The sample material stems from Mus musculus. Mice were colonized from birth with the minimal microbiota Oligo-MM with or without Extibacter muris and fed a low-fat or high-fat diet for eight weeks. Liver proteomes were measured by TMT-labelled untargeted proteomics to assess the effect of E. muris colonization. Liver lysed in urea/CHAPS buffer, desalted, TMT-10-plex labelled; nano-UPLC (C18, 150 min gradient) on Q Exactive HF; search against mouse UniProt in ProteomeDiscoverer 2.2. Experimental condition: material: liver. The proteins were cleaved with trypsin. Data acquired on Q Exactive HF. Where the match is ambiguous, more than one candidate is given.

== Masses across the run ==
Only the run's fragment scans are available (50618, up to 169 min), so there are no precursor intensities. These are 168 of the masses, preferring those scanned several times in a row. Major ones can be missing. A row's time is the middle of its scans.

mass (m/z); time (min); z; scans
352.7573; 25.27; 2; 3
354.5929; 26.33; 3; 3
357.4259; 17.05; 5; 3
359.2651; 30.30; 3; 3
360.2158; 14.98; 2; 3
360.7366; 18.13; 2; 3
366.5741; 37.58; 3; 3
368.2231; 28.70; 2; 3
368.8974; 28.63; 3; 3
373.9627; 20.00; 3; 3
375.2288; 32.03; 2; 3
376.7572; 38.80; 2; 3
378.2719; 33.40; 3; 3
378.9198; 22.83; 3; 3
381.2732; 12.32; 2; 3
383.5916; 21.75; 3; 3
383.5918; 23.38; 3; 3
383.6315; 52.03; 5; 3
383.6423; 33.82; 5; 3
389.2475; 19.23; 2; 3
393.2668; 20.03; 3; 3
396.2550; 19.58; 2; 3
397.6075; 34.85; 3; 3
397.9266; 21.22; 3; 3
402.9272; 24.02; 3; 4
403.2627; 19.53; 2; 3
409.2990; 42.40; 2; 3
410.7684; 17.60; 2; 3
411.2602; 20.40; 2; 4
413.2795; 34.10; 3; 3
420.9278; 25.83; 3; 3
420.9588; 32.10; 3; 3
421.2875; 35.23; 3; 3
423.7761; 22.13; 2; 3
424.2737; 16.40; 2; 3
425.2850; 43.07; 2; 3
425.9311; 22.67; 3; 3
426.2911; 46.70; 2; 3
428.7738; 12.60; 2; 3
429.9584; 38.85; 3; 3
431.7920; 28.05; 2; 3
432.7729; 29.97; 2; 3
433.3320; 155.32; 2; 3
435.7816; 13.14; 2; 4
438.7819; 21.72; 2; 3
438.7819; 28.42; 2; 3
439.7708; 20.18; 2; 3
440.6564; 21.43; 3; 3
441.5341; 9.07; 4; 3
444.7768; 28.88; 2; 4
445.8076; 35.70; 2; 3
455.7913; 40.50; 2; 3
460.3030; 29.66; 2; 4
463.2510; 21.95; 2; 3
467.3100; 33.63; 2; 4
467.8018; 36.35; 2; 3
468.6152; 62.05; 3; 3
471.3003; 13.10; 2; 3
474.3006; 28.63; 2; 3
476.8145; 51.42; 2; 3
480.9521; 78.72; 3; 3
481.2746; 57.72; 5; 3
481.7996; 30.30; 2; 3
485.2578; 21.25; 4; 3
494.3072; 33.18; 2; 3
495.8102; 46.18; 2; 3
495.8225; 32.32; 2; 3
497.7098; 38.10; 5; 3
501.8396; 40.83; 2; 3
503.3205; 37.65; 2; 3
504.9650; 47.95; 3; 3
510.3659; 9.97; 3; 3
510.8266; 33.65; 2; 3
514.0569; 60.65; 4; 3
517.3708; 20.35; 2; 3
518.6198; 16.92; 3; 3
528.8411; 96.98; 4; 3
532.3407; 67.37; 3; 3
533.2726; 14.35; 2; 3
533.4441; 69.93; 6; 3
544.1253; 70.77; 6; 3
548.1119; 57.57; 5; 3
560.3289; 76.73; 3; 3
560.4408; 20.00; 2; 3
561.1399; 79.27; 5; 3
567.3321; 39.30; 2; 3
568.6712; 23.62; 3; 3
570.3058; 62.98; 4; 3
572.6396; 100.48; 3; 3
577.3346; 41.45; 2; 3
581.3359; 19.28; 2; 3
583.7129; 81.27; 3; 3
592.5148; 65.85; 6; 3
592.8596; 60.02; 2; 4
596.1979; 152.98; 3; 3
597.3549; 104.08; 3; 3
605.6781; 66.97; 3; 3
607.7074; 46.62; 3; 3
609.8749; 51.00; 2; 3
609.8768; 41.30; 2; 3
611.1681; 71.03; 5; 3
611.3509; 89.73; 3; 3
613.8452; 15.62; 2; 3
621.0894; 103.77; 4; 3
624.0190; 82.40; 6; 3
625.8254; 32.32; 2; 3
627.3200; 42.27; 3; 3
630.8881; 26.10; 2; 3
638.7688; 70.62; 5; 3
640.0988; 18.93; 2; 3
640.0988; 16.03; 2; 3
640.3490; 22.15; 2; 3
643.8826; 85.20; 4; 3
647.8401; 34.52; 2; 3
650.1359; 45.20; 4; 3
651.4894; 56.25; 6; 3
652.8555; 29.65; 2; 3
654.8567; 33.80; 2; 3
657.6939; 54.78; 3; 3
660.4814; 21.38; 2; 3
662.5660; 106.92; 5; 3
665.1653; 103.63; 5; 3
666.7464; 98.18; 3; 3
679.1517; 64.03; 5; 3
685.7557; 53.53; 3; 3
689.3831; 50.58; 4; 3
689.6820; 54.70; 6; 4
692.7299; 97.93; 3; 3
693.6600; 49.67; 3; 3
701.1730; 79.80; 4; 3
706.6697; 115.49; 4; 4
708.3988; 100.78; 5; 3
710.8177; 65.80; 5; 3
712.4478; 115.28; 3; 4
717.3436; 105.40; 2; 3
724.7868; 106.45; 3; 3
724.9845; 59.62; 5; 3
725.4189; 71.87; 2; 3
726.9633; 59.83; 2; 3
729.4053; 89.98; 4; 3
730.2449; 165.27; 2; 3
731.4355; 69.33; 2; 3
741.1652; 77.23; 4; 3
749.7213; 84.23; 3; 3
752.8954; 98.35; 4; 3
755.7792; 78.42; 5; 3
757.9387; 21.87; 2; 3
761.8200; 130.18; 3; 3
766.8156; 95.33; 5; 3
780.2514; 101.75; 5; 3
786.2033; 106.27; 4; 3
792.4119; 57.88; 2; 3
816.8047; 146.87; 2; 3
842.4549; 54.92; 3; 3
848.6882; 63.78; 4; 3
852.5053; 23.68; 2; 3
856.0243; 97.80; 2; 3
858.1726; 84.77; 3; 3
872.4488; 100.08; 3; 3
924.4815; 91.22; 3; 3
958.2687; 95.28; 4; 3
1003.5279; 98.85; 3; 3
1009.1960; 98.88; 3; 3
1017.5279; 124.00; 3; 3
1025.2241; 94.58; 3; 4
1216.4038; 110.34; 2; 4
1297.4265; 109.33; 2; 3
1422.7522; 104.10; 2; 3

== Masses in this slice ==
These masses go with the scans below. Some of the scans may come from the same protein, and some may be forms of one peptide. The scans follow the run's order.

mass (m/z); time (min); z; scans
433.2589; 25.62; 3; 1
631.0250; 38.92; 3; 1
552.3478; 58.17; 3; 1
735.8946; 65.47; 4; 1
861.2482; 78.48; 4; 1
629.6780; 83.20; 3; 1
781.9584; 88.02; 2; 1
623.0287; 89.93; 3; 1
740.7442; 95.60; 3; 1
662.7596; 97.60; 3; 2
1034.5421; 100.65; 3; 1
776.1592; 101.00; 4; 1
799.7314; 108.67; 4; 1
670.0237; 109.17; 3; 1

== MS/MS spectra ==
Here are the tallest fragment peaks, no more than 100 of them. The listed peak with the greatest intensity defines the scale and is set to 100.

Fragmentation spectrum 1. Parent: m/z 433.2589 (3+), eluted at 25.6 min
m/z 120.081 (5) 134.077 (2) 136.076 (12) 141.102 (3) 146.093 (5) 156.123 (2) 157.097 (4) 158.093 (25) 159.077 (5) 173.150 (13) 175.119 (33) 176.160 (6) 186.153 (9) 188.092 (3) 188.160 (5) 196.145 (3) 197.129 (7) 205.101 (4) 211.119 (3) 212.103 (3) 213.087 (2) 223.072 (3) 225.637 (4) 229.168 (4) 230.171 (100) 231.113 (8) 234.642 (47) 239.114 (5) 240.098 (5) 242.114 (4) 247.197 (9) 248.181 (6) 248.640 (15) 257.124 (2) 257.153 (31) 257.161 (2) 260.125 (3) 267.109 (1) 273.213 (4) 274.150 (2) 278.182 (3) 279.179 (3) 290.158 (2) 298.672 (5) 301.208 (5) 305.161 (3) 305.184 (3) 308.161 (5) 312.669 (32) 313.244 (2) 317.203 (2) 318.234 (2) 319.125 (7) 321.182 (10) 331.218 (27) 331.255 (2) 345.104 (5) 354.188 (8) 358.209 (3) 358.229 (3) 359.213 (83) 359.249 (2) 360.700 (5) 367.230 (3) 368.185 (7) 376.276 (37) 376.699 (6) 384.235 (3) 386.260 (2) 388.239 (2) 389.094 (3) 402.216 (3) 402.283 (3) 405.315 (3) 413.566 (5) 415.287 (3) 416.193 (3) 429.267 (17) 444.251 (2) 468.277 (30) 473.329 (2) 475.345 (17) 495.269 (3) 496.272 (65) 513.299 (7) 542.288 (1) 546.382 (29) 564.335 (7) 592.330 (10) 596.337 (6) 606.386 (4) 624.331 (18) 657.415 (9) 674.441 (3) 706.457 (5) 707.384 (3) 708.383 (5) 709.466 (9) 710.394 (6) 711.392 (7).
Peptide call: [+229.1629]-EHQQLGK[+229.1629]
Reliability: 95%
Ion assignments:
376.276 → y1
546.382 → y3
674.441 → y4
359.213 → b1
496.272 → b2
248.640 → b2++
624.331 → b3
312.669 → b3++
376.699 → b4++
359.249 → y1-NH3
415.287 → y2-H2O
657.415 → y4-NH3
368.185 → b4-NH3++
331.218 → a1
468.277 → a2
596.337 → a3
230.171 → cleaved tag

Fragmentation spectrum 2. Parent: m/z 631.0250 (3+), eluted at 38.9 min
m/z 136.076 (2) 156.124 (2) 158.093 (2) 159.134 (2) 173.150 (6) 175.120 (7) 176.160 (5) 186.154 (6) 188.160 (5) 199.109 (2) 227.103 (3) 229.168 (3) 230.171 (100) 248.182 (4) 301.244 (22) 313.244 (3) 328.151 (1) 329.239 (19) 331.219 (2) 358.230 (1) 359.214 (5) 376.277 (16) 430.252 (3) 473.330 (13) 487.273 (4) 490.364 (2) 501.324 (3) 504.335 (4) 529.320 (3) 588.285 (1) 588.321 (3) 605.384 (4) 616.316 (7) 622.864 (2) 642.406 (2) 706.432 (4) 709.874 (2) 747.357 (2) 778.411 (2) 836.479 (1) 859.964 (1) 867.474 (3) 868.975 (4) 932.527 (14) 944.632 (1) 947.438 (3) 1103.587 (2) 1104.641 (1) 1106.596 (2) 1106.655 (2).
Peptide call: [+229.1629]-EQEMAENK[+229.1629]PK[+229.1629]
Reliability: 99%
Ion assignments:
376.277 → y1
473.330 → y2
944.632 → y4
359.214 → b1
487.273 → b2
616.316 → b3
747.357 → b4
947.438 → b6
709.874 → b8++
331.219 → a1
588.321 → a3
230.171 → cleaved tag

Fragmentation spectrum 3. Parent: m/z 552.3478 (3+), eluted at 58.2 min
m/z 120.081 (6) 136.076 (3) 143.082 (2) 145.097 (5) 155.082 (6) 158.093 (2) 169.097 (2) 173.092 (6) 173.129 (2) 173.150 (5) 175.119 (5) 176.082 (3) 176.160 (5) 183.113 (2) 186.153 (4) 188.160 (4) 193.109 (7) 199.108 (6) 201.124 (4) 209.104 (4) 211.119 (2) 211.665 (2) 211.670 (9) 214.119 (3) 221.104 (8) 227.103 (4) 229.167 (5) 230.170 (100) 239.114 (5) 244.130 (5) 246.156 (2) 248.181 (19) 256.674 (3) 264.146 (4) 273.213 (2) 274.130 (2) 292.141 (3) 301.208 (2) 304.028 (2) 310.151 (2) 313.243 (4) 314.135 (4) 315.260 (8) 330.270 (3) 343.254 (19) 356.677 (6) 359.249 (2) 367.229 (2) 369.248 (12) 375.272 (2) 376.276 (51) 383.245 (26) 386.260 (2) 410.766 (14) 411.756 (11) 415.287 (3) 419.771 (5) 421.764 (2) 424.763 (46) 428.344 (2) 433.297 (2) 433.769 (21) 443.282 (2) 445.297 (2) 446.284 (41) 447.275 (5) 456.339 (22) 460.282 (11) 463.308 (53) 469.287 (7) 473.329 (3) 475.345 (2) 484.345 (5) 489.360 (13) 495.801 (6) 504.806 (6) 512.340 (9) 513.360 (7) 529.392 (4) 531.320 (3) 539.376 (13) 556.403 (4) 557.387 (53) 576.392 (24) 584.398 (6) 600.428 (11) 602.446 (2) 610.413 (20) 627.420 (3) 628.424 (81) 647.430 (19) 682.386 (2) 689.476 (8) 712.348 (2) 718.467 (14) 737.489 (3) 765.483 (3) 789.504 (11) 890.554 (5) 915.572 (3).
Peptide call: [+229.1629]-LLTAHTAAALSK[+229.1629]
Reliability: 99%
Ion assignments:
376.276 → y1
463.308 → y2
576.392 → y3
647.430 → y4
718.467 → y5
789.504 → y6
890.554 → y7
343.254 → b1
456.339 → b2
557.387 → b3
628.424 → b4
765.483 → b5
383.245 → b5++
433.769 → b6++
469.287 → b7++
504.806 → b8++
359.249 → y1-NH3
445.297 → y2-H2O
446.284 → y2-NH3
539.376 → b3-H2O
610.413 → b4-H2O
424.763 → b6-H2O++
460.282 → b7-H2O++
495.801 → b8-H2O++
531.320 → b9-H2O++
315.260 → a1
428.344 → a2
529.392 → a3
600.428 → a4
737.489 → a5
143.082 → internal-AA
145.097 → internal-TA-CO
155.082 → internal-TA-H2O
173.092 → internal-TA
173.129 → internal-LS-CO
183.113 → internal-LS-H2O
201.124 → internal-LS
209.104 → internal-AH
211.119 → internal-HT-CO
214.119 → internal-AAA
221.104 → internal-HT-H2O
239.114 → internal-HT
244.130 → internal-TAA
292.141 → internal-TAH-H2O
310.151 → internal-TAH
230.170 → cleaved tag

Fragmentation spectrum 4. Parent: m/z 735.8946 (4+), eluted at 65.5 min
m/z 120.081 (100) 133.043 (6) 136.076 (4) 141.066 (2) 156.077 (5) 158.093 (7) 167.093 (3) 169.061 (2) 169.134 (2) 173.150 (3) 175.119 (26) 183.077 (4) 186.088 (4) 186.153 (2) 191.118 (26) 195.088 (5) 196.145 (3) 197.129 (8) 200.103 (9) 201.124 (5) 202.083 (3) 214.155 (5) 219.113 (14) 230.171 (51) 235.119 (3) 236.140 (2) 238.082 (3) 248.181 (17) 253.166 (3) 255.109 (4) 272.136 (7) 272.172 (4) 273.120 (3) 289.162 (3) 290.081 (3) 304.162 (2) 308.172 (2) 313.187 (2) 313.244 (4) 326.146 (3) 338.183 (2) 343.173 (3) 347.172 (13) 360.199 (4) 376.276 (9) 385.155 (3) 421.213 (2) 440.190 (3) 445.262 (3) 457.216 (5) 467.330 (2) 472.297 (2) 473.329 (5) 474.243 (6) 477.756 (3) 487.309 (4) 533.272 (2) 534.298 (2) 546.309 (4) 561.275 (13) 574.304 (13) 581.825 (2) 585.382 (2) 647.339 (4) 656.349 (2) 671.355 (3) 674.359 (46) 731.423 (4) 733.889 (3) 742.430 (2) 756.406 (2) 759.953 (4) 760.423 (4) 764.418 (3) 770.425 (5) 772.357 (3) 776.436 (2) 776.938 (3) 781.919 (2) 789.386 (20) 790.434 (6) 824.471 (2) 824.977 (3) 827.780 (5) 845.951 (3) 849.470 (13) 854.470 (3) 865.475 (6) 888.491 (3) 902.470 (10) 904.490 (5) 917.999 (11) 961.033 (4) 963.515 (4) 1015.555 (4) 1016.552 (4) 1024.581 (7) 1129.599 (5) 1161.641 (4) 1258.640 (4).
Peptide call: FAQLC[+57.0215]EK[+229.1629]HGILRENIIDLSNANR
Reliability: 99%
Ion assignments:
175.119 → y1
289.162 → y2
360.199 → y3
474.243 → y4
561.275 → y5
674.359 → y6
789.386 → y7
902.470 → y8
1015.555 → y9
1129.599 → y10
1258.640 → y11
764.418 → y13++
849.470 → y15++
917.999 → y16++
731.423 → y17+++
827.780 → y19+++
865.475 → y20+++
219.113 → b2
347.172 → b3
963.515 → b14++
756.406 → b17+++
158.093 → y1-NH3
272.136 → y2-NH3
343.173 → y3-NH3
457.216 → y4-NH3
656.349 → y6-H2O
772.357 → y7-NH3
191.118 → a2
167.093 → internal-HG-CO
186.088 → internal-NA
195.088 → internal-HG
200.103 → internal-AQ
201.124 → internal-LS
202.083 → internal-SN
255.109 → internal-SNA-H2O
273.120 → internal-SNA
290.081 → internal-C[+57.0215]E
308.172 → internal-HGI
313.187 → internal-AQL
487.309 → internal-EK[+229.1629]
647.339 → internal-C[+57.0215]EK[+229.1629]
760.423 → internal-LC[+57.0215]EK[+229.1629]
120.081 → Imm-F
133.043 → Imm-C(cam)
230.171 → cleaved tag
1016.552 → y9 M+1

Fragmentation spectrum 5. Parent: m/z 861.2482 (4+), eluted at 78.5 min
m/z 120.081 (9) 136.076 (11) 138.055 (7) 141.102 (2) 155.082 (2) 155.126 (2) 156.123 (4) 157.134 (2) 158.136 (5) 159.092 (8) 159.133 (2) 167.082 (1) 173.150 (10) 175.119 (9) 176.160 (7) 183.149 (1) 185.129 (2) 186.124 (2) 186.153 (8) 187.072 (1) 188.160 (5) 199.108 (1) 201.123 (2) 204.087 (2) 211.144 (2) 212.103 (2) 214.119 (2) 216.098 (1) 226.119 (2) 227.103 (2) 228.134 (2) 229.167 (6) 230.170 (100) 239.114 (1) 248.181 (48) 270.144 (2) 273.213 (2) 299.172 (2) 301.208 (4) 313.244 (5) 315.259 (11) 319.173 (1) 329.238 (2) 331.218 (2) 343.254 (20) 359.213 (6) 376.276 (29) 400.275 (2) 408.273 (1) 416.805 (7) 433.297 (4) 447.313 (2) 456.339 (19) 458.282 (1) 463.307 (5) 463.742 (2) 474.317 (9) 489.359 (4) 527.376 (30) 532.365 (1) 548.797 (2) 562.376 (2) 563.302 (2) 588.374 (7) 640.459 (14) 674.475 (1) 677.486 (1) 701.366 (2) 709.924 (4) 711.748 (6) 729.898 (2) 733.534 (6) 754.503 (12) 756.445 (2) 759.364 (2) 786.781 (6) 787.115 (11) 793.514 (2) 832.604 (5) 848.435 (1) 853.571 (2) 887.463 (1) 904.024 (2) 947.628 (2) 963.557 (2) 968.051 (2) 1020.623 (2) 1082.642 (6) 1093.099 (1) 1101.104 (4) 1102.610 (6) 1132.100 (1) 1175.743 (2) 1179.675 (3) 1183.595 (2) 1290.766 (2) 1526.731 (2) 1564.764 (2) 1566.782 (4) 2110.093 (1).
Peptide call: [+229.1629]-IIAINVNDPEAEK[+229.1629]FHDIDDVK[+229.1629]K[+229.1629] at M+2
Reliability: 99%
Ion assignments:
376.276 → y1
733.534 → y2
832.604 → y3
416.805 → y3++
947.628 → y4
474.317 → y4++
1175.743 → y6
588.374 → y6++
1290.766 → y7
786.781 → y14+++
343.254 → b1
456.339 → b2
527.376 → b3
640.459 → b4
754.503 → b5
853.571 → b6
1082.642 → b8
315.259 → a1
299.172 → internal-AIN
120.081 → Imm-F
230.170 → cleaved tag
787.115 → y14+++ M+1

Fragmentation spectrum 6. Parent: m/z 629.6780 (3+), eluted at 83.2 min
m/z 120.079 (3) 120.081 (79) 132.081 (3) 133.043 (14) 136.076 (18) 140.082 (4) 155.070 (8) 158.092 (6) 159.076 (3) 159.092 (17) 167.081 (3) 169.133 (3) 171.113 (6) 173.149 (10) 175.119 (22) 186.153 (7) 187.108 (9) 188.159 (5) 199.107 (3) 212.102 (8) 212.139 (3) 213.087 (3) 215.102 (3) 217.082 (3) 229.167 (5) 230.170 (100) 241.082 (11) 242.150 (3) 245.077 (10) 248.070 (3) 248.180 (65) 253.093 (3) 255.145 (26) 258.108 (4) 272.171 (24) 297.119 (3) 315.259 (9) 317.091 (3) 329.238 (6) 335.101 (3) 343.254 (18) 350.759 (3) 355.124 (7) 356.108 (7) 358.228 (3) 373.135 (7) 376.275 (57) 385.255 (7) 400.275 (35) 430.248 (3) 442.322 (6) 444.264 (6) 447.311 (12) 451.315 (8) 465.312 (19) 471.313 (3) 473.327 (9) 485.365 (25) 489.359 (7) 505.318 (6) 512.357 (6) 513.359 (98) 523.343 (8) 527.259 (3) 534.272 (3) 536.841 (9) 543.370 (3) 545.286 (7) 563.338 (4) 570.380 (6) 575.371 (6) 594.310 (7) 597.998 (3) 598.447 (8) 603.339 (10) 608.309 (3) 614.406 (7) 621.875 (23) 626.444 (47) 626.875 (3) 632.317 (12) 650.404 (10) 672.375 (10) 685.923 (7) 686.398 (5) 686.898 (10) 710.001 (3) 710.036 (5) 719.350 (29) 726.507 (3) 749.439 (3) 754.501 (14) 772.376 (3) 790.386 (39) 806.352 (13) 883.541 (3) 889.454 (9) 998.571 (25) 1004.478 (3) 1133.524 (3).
Peptide call: [+229.1629]-LGLIQEDVASSC[+57.0215]IPR
Reliability: 99%
Ion assignments:
175.119 → y1
272.171 → y2
385.255 → y3
545.286 → y4
632.317 → y5
719.350 → y6
790.386 → y7
889.454 → y8
1004.478 → y9
1133.524 → y10
343.254 → b1
400.275 → b2
513.359 → b3
626.444 → b4
754.501 → b5
883.541 → b6
998.571 → b7
158.092 → y1-NH3
255.145 → y2-NH3
772.376 → y7-H2O
315.259 → a1
485.365 → a3
598.447 → a4
726.507 → a5
317.091 → internal-SSC[+57.0215]-H2O
335.101 → internal-SSC[+57.0215]
355.124 → internal-QED-H2O
373.135 → internal-QED
133.043 → Imm-C(cam)
230.170 → cleaved tag

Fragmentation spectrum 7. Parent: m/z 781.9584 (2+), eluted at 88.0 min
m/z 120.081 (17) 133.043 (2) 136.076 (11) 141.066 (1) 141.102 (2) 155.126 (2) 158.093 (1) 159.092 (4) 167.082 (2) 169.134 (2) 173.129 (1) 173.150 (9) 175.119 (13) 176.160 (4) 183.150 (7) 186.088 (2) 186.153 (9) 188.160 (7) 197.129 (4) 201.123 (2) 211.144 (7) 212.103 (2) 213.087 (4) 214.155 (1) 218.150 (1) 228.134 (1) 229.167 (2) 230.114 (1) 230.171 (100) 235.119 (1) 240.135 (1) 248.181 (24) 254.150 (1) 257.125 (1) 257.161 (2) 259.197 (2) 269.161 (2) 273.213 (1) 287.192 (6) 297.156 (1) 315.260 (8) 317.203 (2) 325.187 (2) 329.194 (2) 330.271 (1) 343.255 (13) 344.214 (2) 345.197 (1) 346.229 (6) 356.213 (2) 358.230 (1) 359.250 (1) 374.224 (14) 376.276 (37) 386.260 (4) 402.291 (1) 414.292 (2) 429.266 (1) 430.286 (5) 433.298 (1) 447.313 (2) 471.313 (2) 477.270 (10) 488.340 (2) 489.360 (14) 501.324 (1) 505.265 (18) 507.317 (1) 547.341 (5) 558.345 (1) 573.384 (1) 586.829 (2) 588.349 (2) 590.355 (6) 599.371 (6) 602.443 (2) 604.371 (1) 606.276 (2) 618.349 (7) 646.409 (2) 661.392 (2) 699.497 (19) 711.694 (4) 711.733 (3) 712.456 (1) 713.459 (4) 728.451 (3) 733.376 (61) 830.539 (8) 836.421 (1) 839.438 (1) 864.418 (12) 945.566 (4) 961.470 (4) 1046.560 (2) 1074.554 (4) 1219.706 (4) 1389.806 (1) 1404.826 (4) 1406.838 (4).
Peptide call: [+229.1629]-GSMIDMPLLK[+229.1629]
Reliability: 99%
Ion assignments:
376.276 → y1
489.360 → y2
602.443 → y3
699.497 → y4
830.539 → y5
945.566 → y6
287.192 → b1
374.224 → b2
505.265 → b3
618.349 → b4
733.376 → b5
864.418 → b6
961.470 → b7
1074.554 → b8
359.250 → y1-NH3
586.829 → y8-NH3++
356.213 → b2-H2O
259.197 → a1
346.229 → a2
477.270 → a3
590.355 → a4
836.421 → a6
1046.560 → a8
230.171 → cleaved tag

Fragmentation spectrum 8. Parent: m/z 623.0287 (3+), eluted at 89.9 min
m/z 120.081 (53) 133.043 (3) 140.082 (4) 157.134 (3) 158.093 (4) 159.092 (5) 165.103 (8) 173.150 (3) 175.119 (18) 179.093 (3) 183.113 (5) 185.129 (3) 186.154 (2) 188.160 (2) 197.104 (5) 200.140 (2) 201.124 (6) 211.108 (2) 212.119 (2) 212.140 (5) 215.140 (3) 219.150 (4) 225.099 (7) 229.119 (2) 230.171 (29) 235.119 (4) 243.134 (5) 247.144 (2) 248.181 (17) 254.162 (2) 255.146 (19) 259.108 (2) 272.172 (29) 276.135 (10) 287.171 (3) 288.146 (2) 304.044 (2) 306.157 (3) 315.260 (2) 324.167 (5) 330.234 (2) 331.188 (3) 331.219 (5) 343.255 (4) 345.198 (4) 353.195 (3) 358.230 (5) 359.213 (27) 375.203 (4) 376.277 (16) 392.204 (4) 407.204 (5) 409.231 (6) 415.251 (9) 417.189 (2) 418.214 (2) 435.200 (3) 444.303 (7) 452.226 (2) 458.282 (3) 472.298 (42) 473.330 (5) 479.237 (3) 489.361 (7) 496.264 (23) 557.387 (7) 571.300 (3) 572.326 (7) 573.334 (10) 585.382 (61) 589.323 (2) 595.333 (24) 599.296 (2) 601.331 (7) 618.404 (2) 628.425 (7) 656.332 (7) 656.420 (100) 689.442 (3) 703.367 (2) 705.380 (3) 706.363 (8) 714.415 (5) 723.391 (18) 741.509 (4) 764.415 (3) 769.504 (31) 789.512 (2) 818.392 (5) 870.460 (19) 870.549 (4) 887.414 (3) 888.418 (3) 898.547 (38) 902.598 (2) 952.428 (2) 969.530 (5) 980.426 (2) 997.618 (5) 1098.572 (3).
Peptide call: [+229.1629]-ELLALEVFQVSHPR
Reliability: 99%
Ion assignments:
175.119 → y1
272.172 → y2
409.231 → y3
496.264 → y4
595.333 → y5
723.391 → y6
870.460 → y7
969.530 → y8
1098.572 → y9
359.213 → b1
472.298 → b2
585.382 → b3
656.420 → b4
769.504 → b5
898.547 → b6
997.618 → b7
158.093 → y1-NH3
254.162 → y2-H2O
255.146 → y2-NH3
392.204 → y3-NH3
479.237 → y4-NH3
705.380 → y6-H2O
706.363 → y6-NH3
353.195 → y6-H2O++
331.219 → a1
444.303 → a2
557.387 → a3
628.425 → a4
741.509 → a5
870.549 → a6
157.134 → internal-LA-CO
185.129 → internal-LA
197.104 → internal-SH-CO
201.124 → internal-EV-CO
211.108 → internal-EV-H2O
215.140 → internal-LE-CO
219.150 → internal-VF-CO
225.099 → internal-SH
229.119 → internal-EV
235.119 → internal-HP
243.134 → internal-LE
247.144 → internal-VF
276.135 → internal-FQ
306.157 → internal-VSH-H2O
324.167 → internal-VSH
375.203 → internal-VFQ
452.226 → internal-QVSH
120.081 → Imm-F
230.171 → cleaved tag

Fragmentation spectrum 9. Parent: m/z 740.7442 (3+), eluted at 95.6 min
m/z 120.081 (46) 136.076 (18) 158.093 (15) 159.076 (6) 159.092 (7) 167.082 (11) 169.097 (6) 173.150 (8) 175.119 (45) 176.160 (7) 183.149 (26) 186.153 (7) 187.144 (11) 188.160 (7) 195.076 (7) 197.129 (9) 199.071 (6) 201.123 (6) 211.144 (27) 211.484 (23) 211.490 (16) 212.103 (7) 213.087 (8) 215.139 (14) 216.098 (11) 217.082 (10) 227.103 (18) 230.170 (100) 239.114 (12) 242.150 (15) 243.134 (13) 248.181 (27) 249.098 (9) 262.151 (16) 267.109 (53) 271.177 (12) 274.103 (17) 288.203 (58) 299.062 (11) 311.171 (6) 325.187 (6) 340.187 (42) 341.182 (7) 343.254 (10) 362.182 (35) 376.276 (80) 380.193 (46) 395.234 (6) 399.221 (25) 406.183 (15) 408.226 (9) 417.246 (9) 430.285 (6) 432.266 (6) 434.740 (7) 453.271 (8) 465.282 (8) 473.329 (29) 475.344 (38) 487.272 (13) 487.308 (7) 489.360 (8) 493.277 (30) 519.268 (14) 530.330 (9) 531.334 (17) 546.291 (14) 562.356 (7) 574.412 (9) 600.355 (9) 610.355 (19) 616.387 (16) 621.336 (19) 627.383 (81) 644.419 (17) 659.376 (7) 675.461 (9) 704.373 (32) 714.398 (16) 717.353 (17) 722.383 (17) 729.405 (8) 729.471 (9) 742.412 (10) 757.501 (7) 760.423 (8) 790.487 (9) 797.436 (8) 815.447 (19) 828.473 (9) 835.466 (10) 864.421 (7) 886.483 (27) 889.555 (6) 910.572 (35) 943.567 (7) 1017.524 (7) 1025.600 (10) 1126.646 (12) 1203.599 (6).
Peptide call: [+229.1629]-QELNTAMSQVVDTVVK[+229.1629]
Reliability: 90%
Ion assignments:
376.276 → y1
475.344 → y2
574.412 → y3
675.461 → y4
790.487 → y5
889.555 → y6
487.272 → b2
600.355 → b3
714.398 → b4
815.447 → b5
886.483 → b6
1017.524 → b7
797.436 → b5-H2O
230.170 → cleaved tag

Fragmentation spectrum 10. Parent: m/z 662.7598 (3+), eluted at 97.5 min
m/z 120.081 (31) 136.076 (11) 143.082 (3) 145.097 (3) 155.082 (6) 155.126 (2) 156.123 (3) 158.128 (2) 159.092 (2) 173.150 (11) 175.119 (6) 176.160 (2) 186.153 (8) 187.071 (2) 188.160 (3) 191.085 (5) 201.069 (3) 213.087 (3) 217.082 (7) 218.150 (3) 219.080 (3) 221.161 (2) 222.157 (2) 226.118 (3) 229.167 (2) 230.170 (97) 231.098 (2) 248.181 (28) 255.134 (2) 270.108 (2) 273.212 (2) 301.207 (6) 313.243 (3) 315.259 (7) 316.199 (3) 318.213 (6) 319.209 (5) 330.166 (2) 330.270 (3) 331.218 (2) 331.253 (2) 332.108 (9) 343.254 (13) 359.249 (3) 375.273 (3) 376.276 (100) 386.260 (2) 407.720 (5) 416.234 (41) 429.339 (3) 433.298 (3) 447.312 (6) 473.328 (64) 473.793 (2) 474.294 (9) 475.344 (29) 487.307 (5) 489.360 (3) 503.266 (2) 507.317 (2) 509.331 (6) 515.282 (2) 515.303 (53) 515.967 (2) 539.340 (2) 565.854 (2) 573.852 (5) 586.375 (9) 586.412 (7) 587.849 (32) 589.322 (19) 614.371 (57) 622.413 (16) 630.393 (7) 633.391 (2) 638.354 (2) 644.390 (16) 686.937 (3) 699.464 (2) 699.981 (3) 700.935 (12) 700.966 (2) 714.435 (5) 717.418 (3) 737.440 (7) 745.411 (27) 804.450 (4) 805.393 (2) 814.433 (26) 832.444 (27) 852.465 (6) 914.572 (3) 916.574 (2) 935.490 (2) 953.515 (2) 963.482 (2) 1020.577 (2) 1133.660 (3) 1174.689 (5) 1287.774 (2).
Peptide call: [+229.1629]-LMDK[+229.1629]VELLLPK[+229.1629]
Reliability: 99%
Ion assignments:
376.276 → y1
473.328 → y2
586.412 → y3
343.254 → b1
474.294 → b2
589.322 → b3
473.793 → b4++
1174.689 → b6
587.849 → b6++
1287.774 → b7
644.390 → b7++
700.935 → b8++
359.249 → y1-NH3
315.259 → a1
586.375 → internal-K[+229.1629]VE
699.464 → internal-K[+229.1629]VEL
230.170 → cleaved tag

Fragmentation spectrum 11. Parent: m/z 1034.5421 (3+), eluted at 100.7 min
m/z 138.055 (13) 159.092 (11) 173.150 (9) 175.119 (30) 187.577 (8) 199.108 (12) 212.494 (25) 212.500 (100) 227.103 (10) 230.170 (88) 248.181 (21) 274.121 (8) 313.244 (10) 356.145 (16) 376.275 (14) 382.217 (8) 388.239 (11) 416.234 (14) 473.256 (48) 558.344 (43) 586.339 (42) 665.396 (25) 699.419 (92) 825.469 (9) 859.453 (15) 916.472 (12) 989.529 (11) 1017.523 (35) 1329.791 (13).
Peptide call: [+229.1629]-GEGILC[+57.0215]GTPEEVWDC[+57.0215]IK[+229.1629]PVASGLR
Reliability: 90%
Ion assignments:
175.119 → y1
1329.791 → y10
665.396 → y10++
416.234 → b2
473.256 → b3
586.339 → b4
699.419 → b5
859.453 → b6
916.472 → b7
1017.523 → b8
388.239 → a2
558.344 → a4
989.529 → a8
199.108 → internal-TP
227.103 → internal-PE
274.121 → internal-LC[+57.0215]
356.145 → internal-PEE
159.092 → Imm-W
230.170 → cleaved tag

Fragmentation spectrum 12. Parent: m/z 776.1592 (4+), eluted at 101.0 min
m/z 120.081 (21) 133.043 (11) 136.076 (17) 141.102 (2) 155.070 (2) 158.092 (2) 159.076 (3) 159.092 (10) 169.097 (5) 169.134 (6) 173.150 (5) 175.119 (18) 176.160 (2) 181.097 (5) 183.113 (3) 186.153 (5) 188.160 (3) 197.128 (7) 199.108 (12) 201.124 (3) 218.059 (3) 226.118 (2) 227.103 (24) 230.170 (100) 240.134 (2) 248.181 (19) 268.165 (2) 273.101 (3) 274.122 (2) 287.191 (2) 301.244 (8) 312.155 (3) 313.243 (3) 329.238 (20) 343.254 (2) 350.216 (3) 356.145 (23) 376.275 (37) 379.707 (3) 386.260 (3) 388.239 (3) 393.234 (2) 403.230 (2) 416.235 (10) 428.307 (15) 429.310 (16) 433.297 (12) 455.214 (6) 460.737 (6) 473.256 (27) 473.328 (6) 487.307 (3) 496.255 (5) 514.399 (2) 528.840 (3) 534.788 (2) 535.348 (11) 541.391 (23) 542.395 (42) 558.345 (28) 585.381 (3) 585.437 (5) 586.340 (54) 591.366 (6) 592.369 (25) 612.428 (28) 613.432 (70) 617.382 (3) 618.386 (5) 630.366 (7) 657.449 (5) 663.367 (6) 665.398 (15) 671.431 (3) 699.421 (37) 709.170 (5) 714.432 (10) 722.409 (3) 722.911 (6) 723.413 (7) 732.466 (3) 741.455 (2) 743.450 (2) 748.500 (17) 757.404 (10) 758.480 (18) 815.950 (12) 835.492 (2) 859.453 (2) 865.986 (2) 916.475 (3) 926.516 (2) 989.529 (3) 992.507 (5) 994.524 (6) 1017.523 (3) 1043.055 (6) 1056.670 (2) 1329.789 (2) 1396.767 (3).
The same neutral mass as scan 11, at another charge and at about the same time. Recurring here: scan 11's b4, b5, b6, b7, b8, y1, y10 and y10++.
Peptide call: [+229.1629]-GEGILC[+57.0215]GTPEEVWDC[+57.0215]IK[+229.1629]PVASGLR
Reliability: 99%
Ion assignments:
175.119 → y1
1056.670 → y8
528.840 → y8++
585.381 → y9++
1329.789 → y10
665.398 → y10++
722.911 → y11++
815.950 → y12++
994.524 → y15++
1043.055 → y16++
287.191 → b1
416.235 → b2
473.256 → b3
586.340 → b4
699.421 → b5
859.453 → b6
916.475 → b7
1017.523 → b8
158.092 → y1-NH3
388.239 → a2
558.345 → a4
671.431 → a5
989.529 → a8
268.165 → internal-PVA
356.145 → internal-PEE
455.214 → internal-PEEV
133.043 → Imm-C(cam)
159.092 → Imm-W
230.170 → cleaved tag
723.413 → y11++ M+1

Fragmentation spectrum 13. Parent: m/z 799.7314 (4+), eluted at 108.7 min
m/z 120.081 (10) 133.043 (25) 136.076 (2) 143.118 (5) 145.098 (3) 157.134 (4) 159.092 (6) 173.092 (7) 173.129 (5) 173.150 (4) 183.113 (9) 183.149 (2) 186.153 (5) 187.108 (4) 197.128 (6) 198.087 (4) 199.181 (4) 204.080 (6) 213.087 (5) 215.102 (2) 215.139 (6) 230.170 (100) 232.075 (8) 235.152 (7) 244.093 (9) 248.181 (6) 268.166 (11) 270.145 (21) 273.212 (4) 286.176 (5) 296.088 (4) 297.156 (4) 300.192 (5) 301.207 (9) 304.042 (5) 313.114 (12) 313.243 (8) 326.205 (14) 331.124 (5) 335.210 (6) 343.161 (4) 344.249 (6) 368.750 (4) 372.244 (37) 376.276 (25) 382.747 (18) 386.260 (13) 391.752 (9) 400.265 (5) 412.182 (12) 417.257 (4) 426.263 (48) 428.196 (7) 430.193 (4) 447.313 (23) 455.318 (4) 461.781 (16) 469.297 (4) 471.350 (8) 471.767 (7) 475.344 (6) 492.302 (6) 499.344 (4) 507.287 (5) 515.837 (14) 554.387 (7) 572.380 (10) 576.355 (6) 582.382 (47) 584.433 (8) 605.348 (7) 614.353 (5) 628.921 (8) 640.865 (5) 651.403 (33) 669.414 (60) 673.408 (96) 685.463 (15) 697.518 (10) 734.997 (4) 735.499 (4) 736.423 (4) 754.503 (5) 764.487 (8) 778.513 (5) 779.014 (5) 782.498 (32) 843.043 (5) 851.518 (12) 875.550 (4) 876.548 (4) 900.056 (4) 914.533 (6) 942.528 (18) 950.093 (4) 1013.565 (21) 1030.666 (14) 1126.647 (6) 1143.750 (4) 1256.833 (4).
Peptide call: [+229.1629]-AAPLSLC[+57.0215]ALTAVDQSVLLLK[+229.1629]PEAK[+229.1629]
Reliability: 99%
Ion assignments:
376.276 → y1
447.313 → y2
576.355 → y3
673.408 → y4
1030.666 → y5
515.837 → y5++
1143.750 → y6
572.380 → y6++
1256.833 → y7
628.921 → y7++
685.463 → y8++
734.997 → y9++
778.513 → y10++
900.056 → y12++
301.207 → b1
372.244 → b2
469.297 → b3
582.382 → b4
669.414 → b5
782.498 → b6
942.528 → b7
1013.565 → b8
1126.647 → b9
651.403 → b5-H2O
764.487 → b6-H2O
273.212 → a1
344.249 → a2
554.387 → a4
754.503 → a6
914.533 → a7
145.098 → internal-TA-CO
173.092 → internal-TA
187.108 → internal-SV
197.128 → internal-LT-H2O
204.080 → internal-C[+57.0215]A-CO
215.102 → internal-VD
215.139 → internal-LT
232.075 → internal-C[+57.0215]A
244.093 → internal-DQ
268.166 → internal-ALT-H2O
286.176 → internal-ALT
300.192 → internal-SVL
313.114 → internal-DQS-H2O
331.124 → internal-DQS
343.161 → internal-VDQ
430.193 → internal-VDQS
455.318 → internal-K[+229.1629]P
471.350 → internal-LK[+229.1629]
584.433 → internal-LLK[+229.1629]
697.518 → internal-LLLK[+229.1629]
133.043 → Imm-C(cam)
230.170 → cleaved tag
735.499 → y9++ M+1
779.014 → y10++ M+1

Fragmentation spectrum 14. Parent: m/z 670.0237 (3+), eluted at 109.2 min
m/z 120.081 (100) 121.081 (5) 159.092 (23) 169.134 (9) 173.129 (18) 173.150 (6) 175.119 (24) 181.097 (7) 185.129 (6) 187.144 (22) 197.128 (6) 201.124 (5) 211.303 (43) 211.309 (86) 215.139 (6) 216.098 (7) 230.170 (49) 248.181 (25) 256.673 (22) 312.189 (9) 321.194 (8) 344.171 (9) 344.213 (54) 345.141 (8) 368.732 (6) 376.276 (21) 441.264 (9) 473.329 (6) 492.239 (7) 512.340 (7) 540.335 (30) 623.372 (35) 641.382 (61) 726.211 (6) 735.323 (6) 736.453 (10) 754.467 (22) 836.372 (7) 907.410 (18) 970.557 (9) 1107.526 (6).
Peptide call: [+229.1629]-NPVTIFSLATNEMWR
Reliability: 99%
Ion assignments:
175.119 → y1
492.239 → y3
735.323 → y5
836.372 → y6
907.410 → y7
1107.526 → y9
344.213 → b1
441.264 → b2
540.335 → b3
641.382 → b4
754.467 → b5
344.171 → y2-NH3
623.372 → b4-H2O
736.453 → b5-H2O
970.557 → b7-H2O
512.340 → a3
169.134 → internal-PV-CO
173.129 → internal-VT-CO
185.129 → internal-LA
187.144 → internal-TI-CO
197.128 → internal-PV
201.124 → internal-VT
215.139 → internal-TI
216.098 → internal-TN
345.141 → internal-TNE
120.081 → Imm-F
159.092 → Imm-W
230.170 → cleaved tag

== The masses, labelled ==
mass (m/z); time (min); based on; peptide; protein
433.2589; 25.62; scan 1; [+229.1629]-EHQQLGK[+229.1629]; Clybl
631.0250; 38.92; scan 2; [+229.1629]-EQEMAENK[+229.1629]PK[+229.1629]; Prox1
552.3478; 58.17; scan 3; [+229.1629]-LLTAHTAAALSK[+229.1629]; Ndufv3
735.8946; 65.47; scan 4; FAQLC[+57.0215]EK[+229.1629]HGILRENIIDLSNANR; Mup1
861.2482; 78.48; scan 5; [+229.1629]-IIAINVNDPEAEK[+229.1629]FHDIDDVK[+229.1629]K[+229.1629] at M+2; Ppa2
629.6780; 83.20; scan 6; [+229.1629]-LGLIQEDVASSC[+57.0215]IPR; Srrm2
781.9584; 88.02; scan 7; [+229.1629]-GSMIDMPLLK[+229.1629]; Clybl
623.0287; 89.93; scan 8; [+229.1629]-ELLALEVFQVSHPR; Gstz1
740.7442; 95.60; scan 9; [+229.1629]-QELNTAMSQVVDTVVK[+229.1629]; Prox1
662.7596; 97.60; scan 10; [+229.1629]-LMDK[+229.1629]VELLLPK[+229.1629]; Mpc2
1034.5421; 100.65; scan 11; [+229.1629]-GEGILC[+57.0215]GTPEEVWDC[+57.0215]IK[+229.1629]PVASGLR; Stard5
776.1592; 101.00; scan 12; [+229.1629]-GEGILC[+57.0215]GTPEEVWDC[+57.0215]IK[+229.1629]PVASGLR; Stard5
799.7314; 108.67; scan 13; [+229.1629]-AAPLSLC[+57.0215]ALTAVDQSVLLLK[+229.1629]PEAK[+229.1629]; Pzp
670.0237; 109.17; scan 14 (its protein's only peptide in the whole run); [+229.1629]-NPVTIFSLATNEMWR; Ssbp1 (rests on one peptide)

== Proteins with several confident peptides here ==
- Scans 1 and 7: 2 peptides of Citramalyl-CoA lyase, mitochondrial (Clybl, Q8R4N0). These scans cover residues 301-307 and 314-323 of its 338 residues.
- Scans 2 and 9: 2 peptides of Prospero homeobox protein 1 (Prox1, P48437). These scans cover residues 317-326 and 354-369 of its 737 residues.